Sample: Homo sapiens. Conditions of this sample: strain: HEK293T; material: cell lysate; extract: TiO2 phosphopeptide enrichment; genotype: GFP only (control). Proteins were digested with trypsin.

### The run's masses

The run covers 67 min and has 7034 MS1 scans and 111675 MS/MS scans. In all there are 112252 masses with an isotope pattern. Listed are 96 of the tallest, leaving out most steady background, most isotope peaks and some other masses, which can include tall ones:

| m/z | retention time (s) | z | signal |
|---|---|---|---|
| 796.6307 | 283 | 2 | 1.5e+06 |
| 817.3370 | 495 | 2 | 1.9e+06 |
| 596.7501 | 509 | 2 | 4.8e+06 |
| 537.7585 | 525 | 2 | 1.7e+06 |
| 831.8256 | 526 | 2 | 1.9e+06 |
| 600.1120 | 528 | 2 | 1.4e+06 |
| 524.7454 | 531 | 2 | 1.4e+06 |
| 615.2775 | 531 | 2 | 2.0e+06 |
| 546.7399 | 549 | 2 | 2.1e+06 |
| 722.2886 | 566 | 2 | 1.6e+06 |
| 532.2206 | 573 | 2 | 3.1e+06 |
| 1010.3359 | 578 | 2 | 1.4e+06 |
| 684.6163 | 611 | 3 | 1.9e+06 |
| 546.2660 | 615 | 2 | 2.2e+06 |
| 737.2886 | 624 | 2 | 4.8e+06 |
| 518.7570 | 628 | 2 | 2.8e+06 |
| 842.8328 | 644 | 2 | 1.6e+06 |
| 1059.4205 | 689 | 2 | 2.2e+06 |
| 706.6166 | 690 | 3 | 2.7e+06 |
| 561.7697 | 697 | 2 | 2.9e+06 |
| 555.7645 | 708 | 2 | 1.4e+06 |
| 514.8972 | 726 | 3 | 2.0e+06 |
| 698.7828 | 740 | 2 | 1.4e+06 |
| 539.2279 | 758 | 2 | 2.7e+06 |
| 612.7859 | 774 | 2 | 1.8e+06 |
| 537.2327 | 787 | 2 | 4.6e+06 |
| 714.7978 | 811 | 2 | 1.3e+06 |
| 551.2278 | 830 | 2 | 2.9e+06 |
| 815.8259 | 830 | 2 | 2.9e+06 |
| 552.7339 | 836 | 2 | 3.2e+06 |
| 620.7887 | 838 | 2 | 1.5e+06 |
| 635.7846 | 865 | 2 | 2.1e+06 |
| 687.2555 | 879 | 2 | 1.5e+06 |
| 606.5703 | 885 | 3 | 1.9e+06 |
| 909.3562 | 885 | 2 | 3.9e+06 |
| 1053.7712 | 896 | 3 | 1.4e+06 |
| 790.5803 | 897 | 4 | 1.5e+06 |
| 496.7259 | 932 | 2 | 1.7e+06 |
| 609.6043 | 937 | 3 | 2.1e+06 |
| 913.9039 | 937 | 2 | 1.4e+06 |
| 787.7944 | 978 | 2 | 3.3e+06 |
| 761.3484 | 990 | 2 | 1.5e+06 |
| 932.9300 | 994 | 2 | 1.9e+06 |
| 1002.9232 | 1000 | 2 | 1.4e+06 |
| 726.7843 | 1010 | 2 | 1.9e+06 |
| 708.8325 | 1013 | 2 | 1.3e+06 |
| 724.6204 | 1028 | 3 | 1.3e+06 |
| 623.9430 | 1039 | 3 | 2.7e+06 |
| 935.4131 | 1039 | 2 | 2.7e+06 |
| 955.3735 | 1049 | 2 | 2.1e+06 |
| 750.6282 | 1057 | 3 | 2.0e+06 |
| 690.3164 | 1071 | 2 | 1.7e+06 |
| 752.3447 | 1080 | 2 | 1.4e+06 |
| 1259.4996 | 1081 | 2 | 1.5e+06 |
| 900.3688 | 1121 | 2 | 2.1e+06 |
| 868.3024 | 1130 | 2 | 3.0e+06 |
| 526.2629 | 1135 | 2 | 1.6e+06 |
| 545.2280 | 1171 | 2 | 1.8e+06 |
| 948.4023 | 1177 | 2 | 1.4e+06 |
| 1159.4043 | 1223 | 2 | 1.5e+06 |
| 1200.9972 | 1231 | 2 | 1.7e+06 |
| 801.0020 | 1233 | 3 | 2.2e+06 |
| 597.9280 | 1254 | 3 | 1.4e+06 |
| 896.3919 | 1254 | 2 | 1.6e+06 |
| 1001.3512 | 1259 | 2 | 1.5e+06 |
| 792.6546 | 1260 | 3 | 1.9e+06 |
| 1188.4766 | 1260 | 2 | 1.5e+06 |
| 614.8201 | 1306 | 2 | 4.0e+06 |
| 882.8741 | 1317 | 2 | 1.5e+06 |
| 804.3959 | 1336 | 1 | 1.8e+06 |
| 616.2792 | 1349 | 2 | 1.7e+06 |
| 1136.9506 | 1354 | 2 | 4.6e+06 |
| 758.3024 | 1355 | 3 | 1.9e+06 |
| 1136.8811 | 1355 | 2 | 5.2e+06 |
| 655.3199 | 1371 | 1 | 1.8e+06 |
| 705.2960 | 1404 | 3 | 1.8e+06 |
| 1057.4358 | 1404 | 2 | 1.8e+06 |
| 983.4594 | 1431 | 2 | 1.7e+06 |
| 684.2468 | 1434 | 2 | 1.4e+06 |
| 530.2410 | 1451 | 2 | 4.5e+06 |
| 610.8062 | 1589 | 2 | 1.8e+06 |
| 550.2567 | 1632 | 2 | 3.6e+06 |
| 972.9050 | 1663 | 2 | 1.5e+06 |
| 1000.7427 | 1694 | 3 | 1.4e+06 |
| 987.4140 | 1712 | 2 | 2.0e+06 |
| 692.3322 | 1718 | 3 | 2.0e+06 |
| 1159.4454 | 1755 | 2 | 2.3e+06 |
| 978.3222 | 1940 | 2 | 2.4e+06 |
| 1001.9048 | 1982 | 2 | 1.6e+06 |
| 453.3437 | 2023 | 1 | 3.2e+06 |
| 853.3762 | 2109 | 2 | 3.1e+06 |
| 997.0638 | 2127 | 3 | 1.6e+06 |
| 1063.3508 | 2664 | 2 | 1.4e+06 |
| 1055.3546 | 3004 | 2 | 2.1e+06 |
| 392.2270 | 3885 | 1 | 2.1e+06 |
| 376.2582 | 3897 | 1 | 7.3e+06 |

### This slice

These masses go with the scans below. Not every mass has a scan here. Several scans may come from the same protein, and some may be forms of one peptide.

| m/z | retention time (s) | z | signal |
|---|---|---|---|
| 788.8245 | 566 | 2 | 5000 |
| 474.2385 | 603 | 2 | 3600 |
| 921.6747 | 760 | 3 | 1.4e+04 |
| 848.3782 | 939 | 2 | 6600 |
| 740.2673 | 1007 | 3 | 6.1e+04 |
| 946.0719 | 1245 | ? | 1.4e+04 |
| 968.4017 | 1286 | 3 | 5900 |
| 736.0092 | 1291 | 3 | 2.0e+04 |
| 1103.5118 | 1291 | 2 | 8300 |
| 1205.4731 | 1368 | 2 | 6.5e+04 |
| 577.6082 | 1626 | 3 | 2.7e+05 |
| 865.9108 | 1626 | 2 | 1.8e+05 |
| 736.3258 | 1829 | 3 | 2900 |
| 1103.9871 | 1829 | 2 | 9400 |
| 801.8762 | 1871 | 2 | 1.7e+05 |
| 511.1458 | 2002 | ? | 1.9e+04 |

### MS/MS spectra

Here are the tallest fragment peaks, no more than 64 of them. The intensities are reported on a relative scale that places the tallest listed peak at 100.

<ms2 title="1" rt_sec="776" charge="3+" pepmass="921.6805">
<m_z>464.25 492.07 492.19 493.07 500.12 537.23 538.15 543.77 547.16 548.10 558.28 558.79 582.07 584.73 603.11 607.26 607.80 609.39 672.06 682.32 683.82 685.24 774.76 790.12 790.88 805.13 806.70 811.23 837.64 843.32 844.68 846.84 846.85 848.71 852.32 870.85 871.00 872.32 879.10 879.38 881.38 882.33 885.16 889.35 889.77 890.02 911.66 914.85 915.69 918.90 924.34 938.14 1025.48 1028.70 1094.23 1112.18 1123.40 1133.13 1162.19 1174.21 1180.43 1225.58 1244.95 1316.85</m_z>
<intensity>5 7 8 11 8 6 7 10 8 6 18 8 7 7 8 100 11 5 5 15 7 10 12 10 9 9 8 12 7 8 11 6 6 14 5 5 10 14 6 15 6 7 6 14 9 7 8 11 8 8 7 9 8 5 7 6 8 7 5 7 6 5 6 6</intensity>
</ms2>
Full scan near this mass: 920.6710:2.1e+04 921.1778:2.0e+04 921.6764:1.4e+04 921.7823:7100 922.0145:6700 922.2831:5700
Ion assignments: -
Peptide: not identified

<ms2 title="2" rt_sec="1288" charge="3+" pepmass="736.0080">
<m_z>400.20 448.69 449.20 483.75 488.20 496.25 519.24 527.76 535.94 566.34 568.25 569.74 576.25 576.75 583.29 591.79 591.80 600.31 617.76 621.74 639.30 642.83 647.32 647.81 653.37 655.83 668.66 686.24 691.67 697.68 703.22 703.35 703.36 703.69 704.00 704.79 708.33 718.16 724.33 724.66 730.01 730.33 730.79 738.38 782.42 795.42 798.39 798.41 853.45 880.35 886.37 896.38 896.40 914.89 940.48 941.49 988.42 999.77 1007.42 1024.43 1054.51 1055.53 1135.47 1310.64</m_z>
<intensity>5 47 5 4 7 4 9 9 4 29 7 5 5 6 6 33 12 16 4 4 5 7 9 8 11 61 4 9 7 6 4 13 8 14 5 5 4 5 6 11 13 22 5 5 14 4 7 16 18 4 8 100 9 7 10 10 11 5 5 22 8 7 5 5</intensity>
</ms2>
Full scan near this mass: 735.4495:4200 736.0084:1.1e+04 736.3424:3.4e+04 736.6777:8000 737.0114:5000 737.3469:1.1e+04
Ion assignments: 519.24 -> y5, 686.24 -> y6 +S[Phospho], 896.38 -> y8 +PL, 448.69 -> y8^2+, 1024.43 -> y9 +Q, 576.75 -> y10^2+ +Q, 566.34 -> b5, 653.37 -> b6 +S, 782.42 -> b7 +E, 853.45 -> b8 +A, 940.48 -> b9 +S, 1054.51 -> b10 +N, 527.76 -> b10^2+, 591.79 -> b11^2+ +Q, 1310.64 -> b12 +Q, 655.83 -> b12^2+, 798.39 -> y8-H3PO4, 1135.47 -> y10-NH3, 583.29 -> b11-NH3^2+, 647.32 -> b12-NH3^2+, 703.35 -> prec-H3PO4^3+, 730.01 -> prec-H2O^3+, 730.33 -> prec-NH3^3+, 941.49 -> b9 isotope
Peptide: ARQPLSEASNQQPLS[Phospho]GGEEK
Conf.: 99%
Protein: Anillin (ANLN, Q9NQW6)

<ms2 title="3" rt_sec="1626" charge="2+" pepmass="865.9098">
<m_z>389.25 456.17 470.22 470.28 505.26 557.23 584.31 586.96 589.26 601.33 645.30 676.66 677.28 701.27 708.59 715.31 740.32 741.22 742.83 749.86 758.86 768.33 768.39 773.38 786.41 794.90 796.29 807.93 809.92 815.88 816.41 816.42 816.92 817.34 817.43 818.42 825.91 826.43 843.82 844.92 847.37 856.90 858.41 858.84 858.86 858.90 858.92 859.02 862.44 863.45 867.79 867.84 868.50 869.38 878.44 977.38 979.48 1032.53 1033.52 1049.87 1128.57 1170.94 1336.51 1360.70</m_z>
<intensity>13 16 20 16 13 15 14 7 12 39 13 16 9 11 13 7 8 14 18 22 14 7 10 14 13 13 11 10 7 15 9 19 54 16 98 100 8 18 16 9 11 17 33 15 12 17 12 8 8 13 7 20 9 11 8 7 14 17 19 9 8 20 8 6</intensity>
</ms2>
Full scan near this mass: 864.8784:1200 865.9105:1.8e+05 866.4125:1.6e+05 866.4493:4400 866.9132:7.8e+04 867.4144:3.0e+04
Ion assignments: 389.25 -> y3 +TLR, 601.33 -> y5 +PD, 768.33 -> y6 +S[Phospho], 869.38 -> y7 +T, 645.30 -> y10^2+ +TYR, 758.86 -> y12^2+ +NL, 862.44 -> b7, 749.86 -> y12-H2O^2+, 557.23 -> b9-NH3^2+, 816.92 -> prec-H3PO4^2+, 856.90 -> prec-H2O^2+, 817.43 -> prec-H3PO4^2+ isotope
Peptide: VDNLTYRTS[Phospho]PDTLR
Conf.: 85%
Not ruled out: something unlisted (confidence 15%)
Protein: Serine/arginine-rich splicing factor 2 (SRSF2, Q01130)

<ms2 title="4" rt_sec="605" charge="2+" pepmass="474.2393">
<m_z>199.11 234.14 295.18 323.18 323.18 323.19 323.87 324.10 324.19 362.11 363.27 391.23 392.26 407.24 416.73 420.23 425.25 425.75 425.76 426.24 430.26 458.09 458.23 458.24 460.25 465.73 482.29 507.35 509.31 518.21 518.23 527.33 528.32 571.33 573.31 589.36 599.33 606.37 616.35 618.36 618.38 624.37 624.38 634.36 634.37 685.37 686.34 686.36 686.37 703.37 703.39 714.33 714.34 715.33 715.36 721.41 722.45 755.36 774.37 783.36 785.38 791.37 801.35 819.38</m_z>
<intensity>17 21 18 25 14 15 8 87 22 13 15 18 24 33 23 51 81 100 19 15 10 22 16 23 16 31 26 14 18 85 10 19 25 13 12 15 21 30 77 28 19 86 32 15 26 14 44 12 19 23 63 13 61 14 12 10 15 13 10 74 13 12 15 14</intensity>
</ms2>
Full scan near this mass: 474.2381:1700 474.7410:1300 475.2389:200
Ion assignments: 430.26 -> y4, 624.38 -> y6 +PP, 791.37 -> y7 +S[Phospho], 324.10 -> b2 +RS[Phospho], 518.21 -> b4 +PP, 714.34 -> b6 +PV, 801.35 -> b7 +S, 509.31 -> y5-H2O, 606.37 -> y6-H2O, 323.18 -> b3-H3PO4, 420.23 -> b4-H3PO4, 616.35 -> b6-H3PO4, 703.39 -> b7-H3PO4, 783.36 -> b7-H2O, 686.34 -> a6, 425.25 -> prec-H3PO4^2+, 465.73 -> prec-NH3^2+, 362.11 -> int S[Phospho]PP, 391.23 -> int PPPV
Peptide: RS[Phospho]PPPVSK
Conf.: 99%
Protein: Serine/arginine-rich splicing factor 2 (SRSF2, Q01130)

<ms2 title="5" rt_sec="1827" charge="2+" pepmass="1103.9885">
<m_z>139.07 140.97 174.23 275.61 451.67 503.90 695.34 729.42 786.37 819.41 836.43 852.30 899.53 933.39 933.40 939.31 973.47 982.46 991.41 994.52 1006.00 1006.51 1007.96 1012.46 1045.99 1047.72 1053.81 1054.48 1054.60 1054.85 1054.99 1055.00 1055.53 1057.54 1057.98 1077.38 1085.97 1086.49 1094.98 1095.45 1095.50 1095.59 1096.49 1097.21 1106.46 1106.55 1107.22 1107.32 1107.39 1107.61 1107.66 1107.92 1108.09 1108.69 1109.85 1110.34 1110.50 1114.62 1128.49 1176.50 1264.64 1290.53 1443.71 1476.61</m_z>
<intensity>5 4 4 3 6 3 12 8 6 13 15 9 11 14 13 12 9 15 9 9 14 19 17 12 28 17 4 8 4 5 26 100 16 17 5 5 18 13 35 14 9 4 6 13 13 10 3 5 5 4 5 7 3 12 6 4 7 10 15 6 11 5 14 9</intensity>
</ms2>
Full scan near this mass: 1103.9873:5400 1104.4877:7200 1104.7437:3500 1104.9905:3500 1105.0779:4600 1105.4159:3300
Ion assignments: 852.30 -> y7, 939.31 -> y8 +S, 1290.53 -> y11 +LTH, 1476.61 -> y13 +SV, 933.39 -> y18^2+, 1055.00 -> prec-H3PO4^2+, 1094.98 -> prec-H2O^2+
Peptide: LIDSSGSASVLTHSSS[Phospho]GNS[Phospho]LK
Conf.: 25%
Not ruled out: LIDSSGSASVLTHSS[Phospho]SGNS[Phospho]LK (confidence 20%); LIDSSGSASVLTHSS[Phospho]S[Phospho]GNSLK (confidence 10%); LIDSSGSASVLTHS[Phospho]SSGNS[Phospho]LK (confidence 10%); something unlisted (confidence 35%)
The peaks do not settle the modification site.
Protein: Oxysterol-binding protein-related protein 9 (OSBPL9, Q96SU4), if the peptide is right

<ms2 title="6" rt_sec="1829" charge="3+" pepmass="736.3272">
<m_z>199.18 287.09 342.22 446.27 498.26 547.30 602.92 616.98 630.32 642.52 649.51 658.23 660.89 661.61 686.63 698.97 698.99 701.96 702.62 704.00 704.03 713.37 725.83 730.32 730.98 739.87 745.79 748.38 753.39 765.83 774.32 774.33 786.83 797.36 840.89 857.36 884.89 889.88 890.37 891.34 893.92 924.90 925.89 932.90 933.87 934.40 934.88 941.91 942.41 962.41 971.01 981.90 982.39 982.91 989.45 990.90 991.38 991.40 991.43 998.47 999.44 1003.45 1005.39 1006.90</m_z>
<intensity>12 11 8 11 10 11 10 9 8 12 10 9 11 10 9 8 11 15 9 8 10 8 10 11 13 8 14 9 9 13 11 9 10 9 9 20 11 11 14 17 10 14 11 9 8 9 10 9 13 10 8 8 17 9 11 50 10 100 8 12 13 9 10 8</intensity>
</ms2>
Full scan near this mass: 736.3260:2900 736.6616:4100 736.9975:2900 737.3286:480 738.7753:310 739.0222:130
Ion assignments: 774.33 -> y14^2+, 889.88 -> y17^2+ +SGS, 990.90 -> y19^2+ +DS, 765.83 -> y14-NH3^2+, 797.36 -> y16-H3PO4^2+, 840.89 -> y17-H3PO4^2+, 941.91 -> y19-H3PO4^2+, 981.90 -> y19-H2O^2+, 982.39 -> y19-NH3^2+, 998.47 -> y20-H3PO4^2+, 498.26 -> b5-H2O, 730.32 -> prec-H2O^3+, 890.37 -> y17^2+ isotope, 942.41 -> y19-H3PO4^2+ isotope, 991.40 -> y19^2+ isotope
Peptide: LIDSSGSASVLTHS[Phospho]S[Phospho]SGNSLK
Conf.: 10%
Not ruled out: LIDSSGSASVLTHSS[Phospho]SGNS[Phospho]LK (confidence 10%); LIDSSGSASVLTHS[Phospho]SSGNS[Phospho]LK (confidence 10%); LIDSSGSASVLTHSS[Phospho]S[Phospho]GNSLK (confidence 10%); something unlisted (confidence 60%)
The peaks do not settle the modification site.
Protein: Oxysterol-binding protein-related protein 9 (OSBPL9, Q96SU4), if the peptide is right

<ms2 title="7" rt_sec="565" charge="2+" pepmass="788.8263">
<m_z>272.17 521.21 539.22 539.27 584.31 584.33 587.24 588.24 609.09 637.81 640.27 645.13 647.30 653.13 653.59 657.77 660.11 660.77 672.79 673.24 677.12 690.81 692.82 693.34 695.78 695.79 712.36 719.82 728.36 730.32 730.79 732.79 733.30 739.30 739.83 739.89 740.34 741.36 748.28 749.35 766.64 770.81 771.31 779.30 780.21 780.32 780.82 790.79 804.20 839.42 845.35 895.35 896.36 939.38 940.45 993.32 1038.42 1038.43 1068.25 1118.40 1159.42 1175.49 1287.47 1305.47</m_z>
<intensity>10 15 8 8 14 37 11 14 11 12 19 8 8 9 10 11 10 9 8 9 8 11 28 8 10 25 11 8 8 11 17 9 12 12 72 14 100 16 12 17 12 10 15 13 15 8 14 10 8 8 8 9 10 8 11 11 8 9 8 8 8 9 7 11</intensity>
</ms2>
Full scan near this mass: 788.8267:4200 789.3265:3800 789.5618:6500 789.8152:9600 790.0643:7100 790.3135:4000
Ion assignments: 272.17 -> y2 +PR, 584.31 -> y5 +PSQ, 1038.43 -> y9, 1175.49 -> y10 +H, 588.24 -> y10^2+, 695.79 -> y13^2+ +AGS, 539.22 -> b6, 640.27 -> b7 +T, 993.32 -> b10 +EGS[Phospho], 1305.47 -> b13 +PSQ, 733.30 -> y6-H2O, 940.45 -> y9-H3PO4, 521.21 -> b6-H2O, 895.35 -> b10-H3PO4, 1159.42 -> b12-H2O, 1287.47 -> b13-H2O, 739.83 -> prec-H3PO4^2+, 780.32 -> prec-NH3^2+, 740.34 -> prec-H3PO4^2+ isotope, 896.36 -> b10-H3PO4 isotope
Peptide: ADAGSHTEGS[Phospho]PSQPR
Conf.: 70%
Not ruled out: ADAGSHT[Phospho]EGSPSQPR (confidence 15%)
The peaks do not settle the modification site.
Protein: Zinc finger protein castor homolog 1 (CASZ1, Q86V15)

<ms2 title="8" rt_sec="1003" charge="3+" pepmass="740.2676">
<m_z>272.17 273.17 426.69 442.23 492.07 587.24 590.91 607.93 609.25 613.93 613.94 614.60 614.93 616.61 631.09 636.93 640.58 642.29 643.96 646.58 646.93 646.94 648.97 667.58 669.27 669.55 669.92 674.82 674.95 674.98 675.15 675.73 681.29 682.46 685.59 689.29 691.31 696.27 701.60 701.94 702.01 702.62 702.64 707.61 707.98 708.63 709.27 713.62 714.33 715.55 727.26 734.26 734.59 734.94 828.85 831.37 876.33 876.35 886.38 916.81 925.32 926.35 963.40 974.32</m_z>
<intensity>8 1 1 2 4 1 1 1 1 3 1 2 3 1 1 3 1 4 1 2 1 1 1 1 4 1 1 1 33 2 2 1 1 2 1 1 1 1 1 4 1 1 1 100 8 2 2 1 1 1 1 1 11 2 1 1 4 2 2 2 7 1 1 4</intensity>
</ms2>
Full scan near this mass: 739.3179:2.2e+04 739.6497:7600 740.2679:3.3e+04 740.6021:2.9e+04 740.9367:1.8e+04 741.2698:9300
Ion assignments: -
Peptide: none found

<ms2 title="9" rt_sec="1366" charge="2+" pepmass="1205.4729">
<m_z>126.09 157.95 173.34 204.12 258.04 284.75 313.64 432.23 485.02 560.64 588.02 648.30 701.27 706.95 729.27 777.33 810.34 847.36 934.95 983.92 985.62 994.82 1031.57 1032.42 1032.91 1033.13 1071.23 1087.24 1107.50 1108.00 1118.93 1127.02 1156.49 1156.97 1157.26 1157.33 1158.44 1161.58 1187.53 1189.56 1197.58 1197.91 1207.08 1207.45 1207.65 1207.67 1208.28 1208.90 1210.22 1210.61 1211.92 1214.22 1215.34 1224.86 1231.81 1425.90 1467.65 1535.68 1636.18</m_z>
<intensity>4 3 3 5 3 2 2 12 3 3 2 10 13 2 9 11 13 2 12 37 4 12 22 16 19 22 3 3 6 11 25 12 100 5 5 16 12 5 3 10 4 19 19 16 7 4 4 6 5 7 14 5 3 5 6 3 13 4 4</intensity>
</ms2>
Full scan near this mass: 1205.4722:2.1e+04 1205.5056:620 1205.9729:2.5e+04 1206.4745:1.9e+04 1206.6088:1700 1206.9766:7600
Ion assignments: 432.23 -> y4, 648.30 -> y6 +ES, 777.33 -> y7 +E, 1032.42 -> y17^2+, 701.27 -> b7, 1156.49 -> prec-H3PO4^2+
Peptide: SSGDPEQIKEDS[Phospho]LS[Phospho]EESADAR
Conf.: 75%
Not ruled out: something unlisted (confidence 25%)
Protein: Serine/threonine-protein kinase RIO2 (RIOK2, Q9BVS4), if the peptide is right

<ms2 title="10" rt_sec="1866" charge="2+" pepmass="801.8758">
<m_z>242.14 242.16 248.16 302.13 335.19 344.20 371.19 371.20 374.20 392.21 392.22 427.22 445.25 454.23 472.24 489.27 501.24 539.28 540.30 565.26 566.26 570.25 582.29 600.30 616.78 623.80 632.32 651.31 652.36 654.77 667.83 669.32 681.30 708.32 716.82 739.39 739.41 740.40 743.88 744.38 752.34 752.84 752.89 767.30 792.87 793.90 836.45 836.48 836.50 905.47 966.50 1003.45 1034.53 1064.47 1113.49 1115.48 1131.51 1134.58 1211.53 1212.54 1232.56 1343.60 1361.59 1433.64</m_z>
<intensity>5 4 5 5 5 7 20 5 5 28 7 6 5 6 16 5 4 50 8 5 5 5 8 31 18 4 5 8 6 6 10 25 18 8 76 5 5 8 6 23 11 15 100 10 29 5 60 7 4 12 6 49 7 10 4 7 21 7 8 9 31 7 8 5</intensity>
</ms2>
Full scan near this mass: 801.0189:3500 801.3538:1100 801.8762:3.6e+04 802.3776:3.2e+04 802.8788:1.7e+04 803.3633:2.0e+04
Ion assignments: 248.16 -> y2 +TK, 335.19 -> y3 +S, 392.21 -> y4 +G, 539.28 -> y5 +F, 652.36 -> y6 +L, 739.39 -> y7 +S, 836.45 -> y8 +P, 1003.45 -> y9 +S[Phospho], 1131.51 -> y10 +Q, 566.26 -> y10^2+, 1232.56 -> y11 +T, 616.78 -> y11^2+, 1361.59 -> y12 +E, 681.30 -> y12^2+, 716.82 -> y13^2+ +A, 752.34 -> y14^2+ +A, 371.19 -> b4, 472.24 -> b5 +T, 600.30 -> b6 +Q, 767.30 -> b7 +S[Phospho], 1064.47 -> b10 +PSL, 1211.53 -> b11 +F, 374.20 -> y4-H2O, 905.47 -> y9-H3PO4, 1113.49 -> y10-H2O, 1134.58 -> y11-H3PO4, 1343.60 -> y12-H2O, 632.32 -> y12-H3PO4^2+, 667.83 -> y13-H3PO4^2+, 708.32 -> y13-NH3^2+, 454.23 -> b5-H2O, 582.29 -> b6-H2O, 669.32 -> b7-H3PO4, 966.50 -> b10-H3PO4, 752.89 -> prec-H3PO4^2+, 792.87 -> prec-H2O^2+, 752.84 -> y14^2+ isotope, 1212.54 -> b11 isotope
Peptide: VAAETQS[Phospho]PSLFGSTK
Conf.: 99%
Protein: Nuclear pore complex protein Nup50 (NUP50, Q9UKX7)

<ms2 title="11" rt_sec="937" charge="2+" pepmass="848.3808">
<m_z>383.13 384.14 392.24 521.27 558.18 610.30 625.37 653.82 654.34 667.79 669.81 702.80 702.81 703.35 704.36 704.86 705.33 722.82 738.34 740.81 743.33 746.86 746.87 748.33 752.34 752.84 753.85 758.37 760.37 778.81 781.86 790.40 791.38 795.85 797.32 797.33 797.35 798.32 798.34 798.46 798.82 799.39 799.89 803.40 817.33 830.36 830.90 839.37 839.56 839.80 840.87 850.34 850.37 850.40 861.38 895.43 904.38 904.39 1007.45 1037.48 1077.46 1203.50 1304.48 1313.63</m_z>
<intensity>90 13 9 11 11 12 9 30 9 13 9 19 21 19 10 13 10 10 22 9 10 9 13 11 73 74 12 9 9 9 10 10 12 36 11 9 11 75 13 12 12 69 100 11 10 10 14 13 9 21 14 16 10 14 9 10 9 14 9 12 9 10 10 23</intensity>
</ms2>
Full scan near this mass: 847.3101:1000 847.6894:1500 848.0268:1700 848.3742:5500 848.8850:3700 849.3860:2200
Ion assignments: 904.38 -> y9, 1313.63 -> y13, 740.81 -> y14^2+ +S[Phospho], 383.13 -> b3 +SKS[Phospho], 705.33 -> b6 +PPK, 702.80 -> b13^2+, 752.34 -> b14^2+ +V, 795.85 -> b15^2+ +S, 653.82 -> b13-H3PO4^2+, 703.35 -> b14-H3PO4^2+, 743.33 -> b14-H2O^2+, 746.87 -> b15-H3PO4^2+, 799.39 -> prec-H3PO4^2+, 839.37 -> prec-H2O^2+, 752.84 -> b14^2+ isotope, 799.89 -> prec-H3PO4^2+ isotope
Peptide: SKS[Phospho]PPKSPEEEGAVSS
Conf.: 65%
Not ruled out: S[Phospho]KSPPKSPEEEGAVSS (confidence 15%); SKSPPKS[Phospho]PEEEGAVSS (confidence 10%)
The peaks do not settle the modification site.
Protein: Serine/arginine-rich splicing factor 2 (SRSF2, Q01130)

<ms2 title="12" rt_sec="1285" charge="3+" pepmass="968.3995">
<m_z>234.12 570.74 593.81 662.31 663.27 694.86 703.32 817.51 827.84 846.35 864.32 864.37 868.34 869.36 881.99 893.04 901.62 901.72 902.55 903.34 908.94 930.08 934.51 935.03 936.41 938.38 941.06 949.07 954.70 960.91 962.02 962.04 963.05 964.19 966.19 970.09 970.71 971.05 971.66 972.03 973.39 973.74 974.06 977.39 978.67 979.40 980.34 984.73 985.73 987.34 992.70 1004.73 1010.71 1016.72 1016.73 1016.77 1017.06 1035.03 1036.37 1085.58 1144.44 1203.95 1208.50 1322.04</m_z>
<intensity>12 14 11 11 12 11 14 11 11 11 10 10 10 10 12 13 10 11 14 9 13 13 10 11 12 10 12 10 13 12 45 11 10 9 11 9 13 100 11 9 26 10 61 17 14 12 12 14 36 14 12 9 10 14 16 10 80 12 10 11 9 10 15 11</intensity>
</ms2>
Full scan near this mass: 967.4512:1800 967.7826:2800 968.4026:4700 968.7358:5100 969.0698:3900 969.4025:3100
Ion assignments: 703.32 -> y7, 663.27 -> y13^2+, 827.84 -> y16^2+ +EEA, 1322.04 -> y26^2+
Peptide: MEIDESNAGSSKEEAGETS[Phospho]PADESGAPK
Conf.: 45%
Not ruled out: MEIDESNAGSSKEEAGET[Phospho]SPADESGAPK (confidence 10%); something unlisted (confidence 45%)
The peaks do not settle the modification site.
Protein: Zinc fingers and homeoboxes protein 1 (ZHX1, Q9UKY1), if the peptide is right

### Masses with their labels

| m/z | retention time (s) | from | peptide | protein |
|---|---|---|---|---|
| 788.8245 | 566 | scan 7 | ADAGSHTEGS[Phospho]PSQPR (site uncertain) | CASZ1 |
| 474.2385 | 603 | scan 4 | RS[Phospho]PPPVSK | SRSF2 |
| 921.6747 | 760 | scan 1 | no label | - |
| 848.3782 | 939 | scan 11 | SKS[Phospho]PPKSPEEEGAVSS (site uncertain) | SRSF2 |
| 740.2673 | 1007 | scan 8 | no label | - |
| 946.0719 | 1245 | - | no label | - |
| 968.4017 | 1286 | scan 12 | MEIDESNAGSSKEEAGETS[Phospho]PADESGAPK (only a guess) | ZHX1, if the peptide is right |
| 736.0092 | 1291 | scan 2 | ARQPLSEASNQQPLS[Phospho]GGEEK | ANLN |
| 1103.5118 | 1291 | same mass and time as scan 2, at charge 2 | ARQPLSEASNQQPLS[Phospho]GGEEK | ANLN |
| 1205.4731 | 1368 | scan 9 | SSGDPEQIKEDS[Phospho]LS[Phospho]EESADAR (uncertain) | RIOK2, if the peptide is right |
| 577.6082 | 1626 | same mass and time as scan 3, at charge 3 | VDNLTYRTS[Phospho]PDTLR | SRSF2 |
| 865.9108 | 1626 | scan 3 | VDNLTYRTS[Phospho]PDTLR | SRSF2 |
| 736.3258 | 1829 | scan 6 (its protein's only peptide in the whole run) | LIDSSGSASVLTHS[Phospho]S[Phospho]SGNSLK (only a guess) | OSBPL9, if the peptide is right (rests on one peptide) |
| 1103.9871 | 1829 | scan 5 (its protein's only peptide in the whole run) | LIDSSGSASVLTHSSS[Phospho]GNS[Phospho]LK (only a guess) | OSBPL9, if the peptide is right (rests on one peptide) |
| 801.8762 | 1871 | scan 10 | VAAETQS[Phospho]PSLFGSTK | NUP50 |
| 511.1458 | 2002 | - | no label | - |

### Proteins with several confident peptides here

- Scans 3, 4 and 11: 3 peptides of Serine/arginine-rich splicing factor 2 (SRSF2, Q01130). These scans cover residues 18-31, 190-197 and 206-221 of its 221 residues.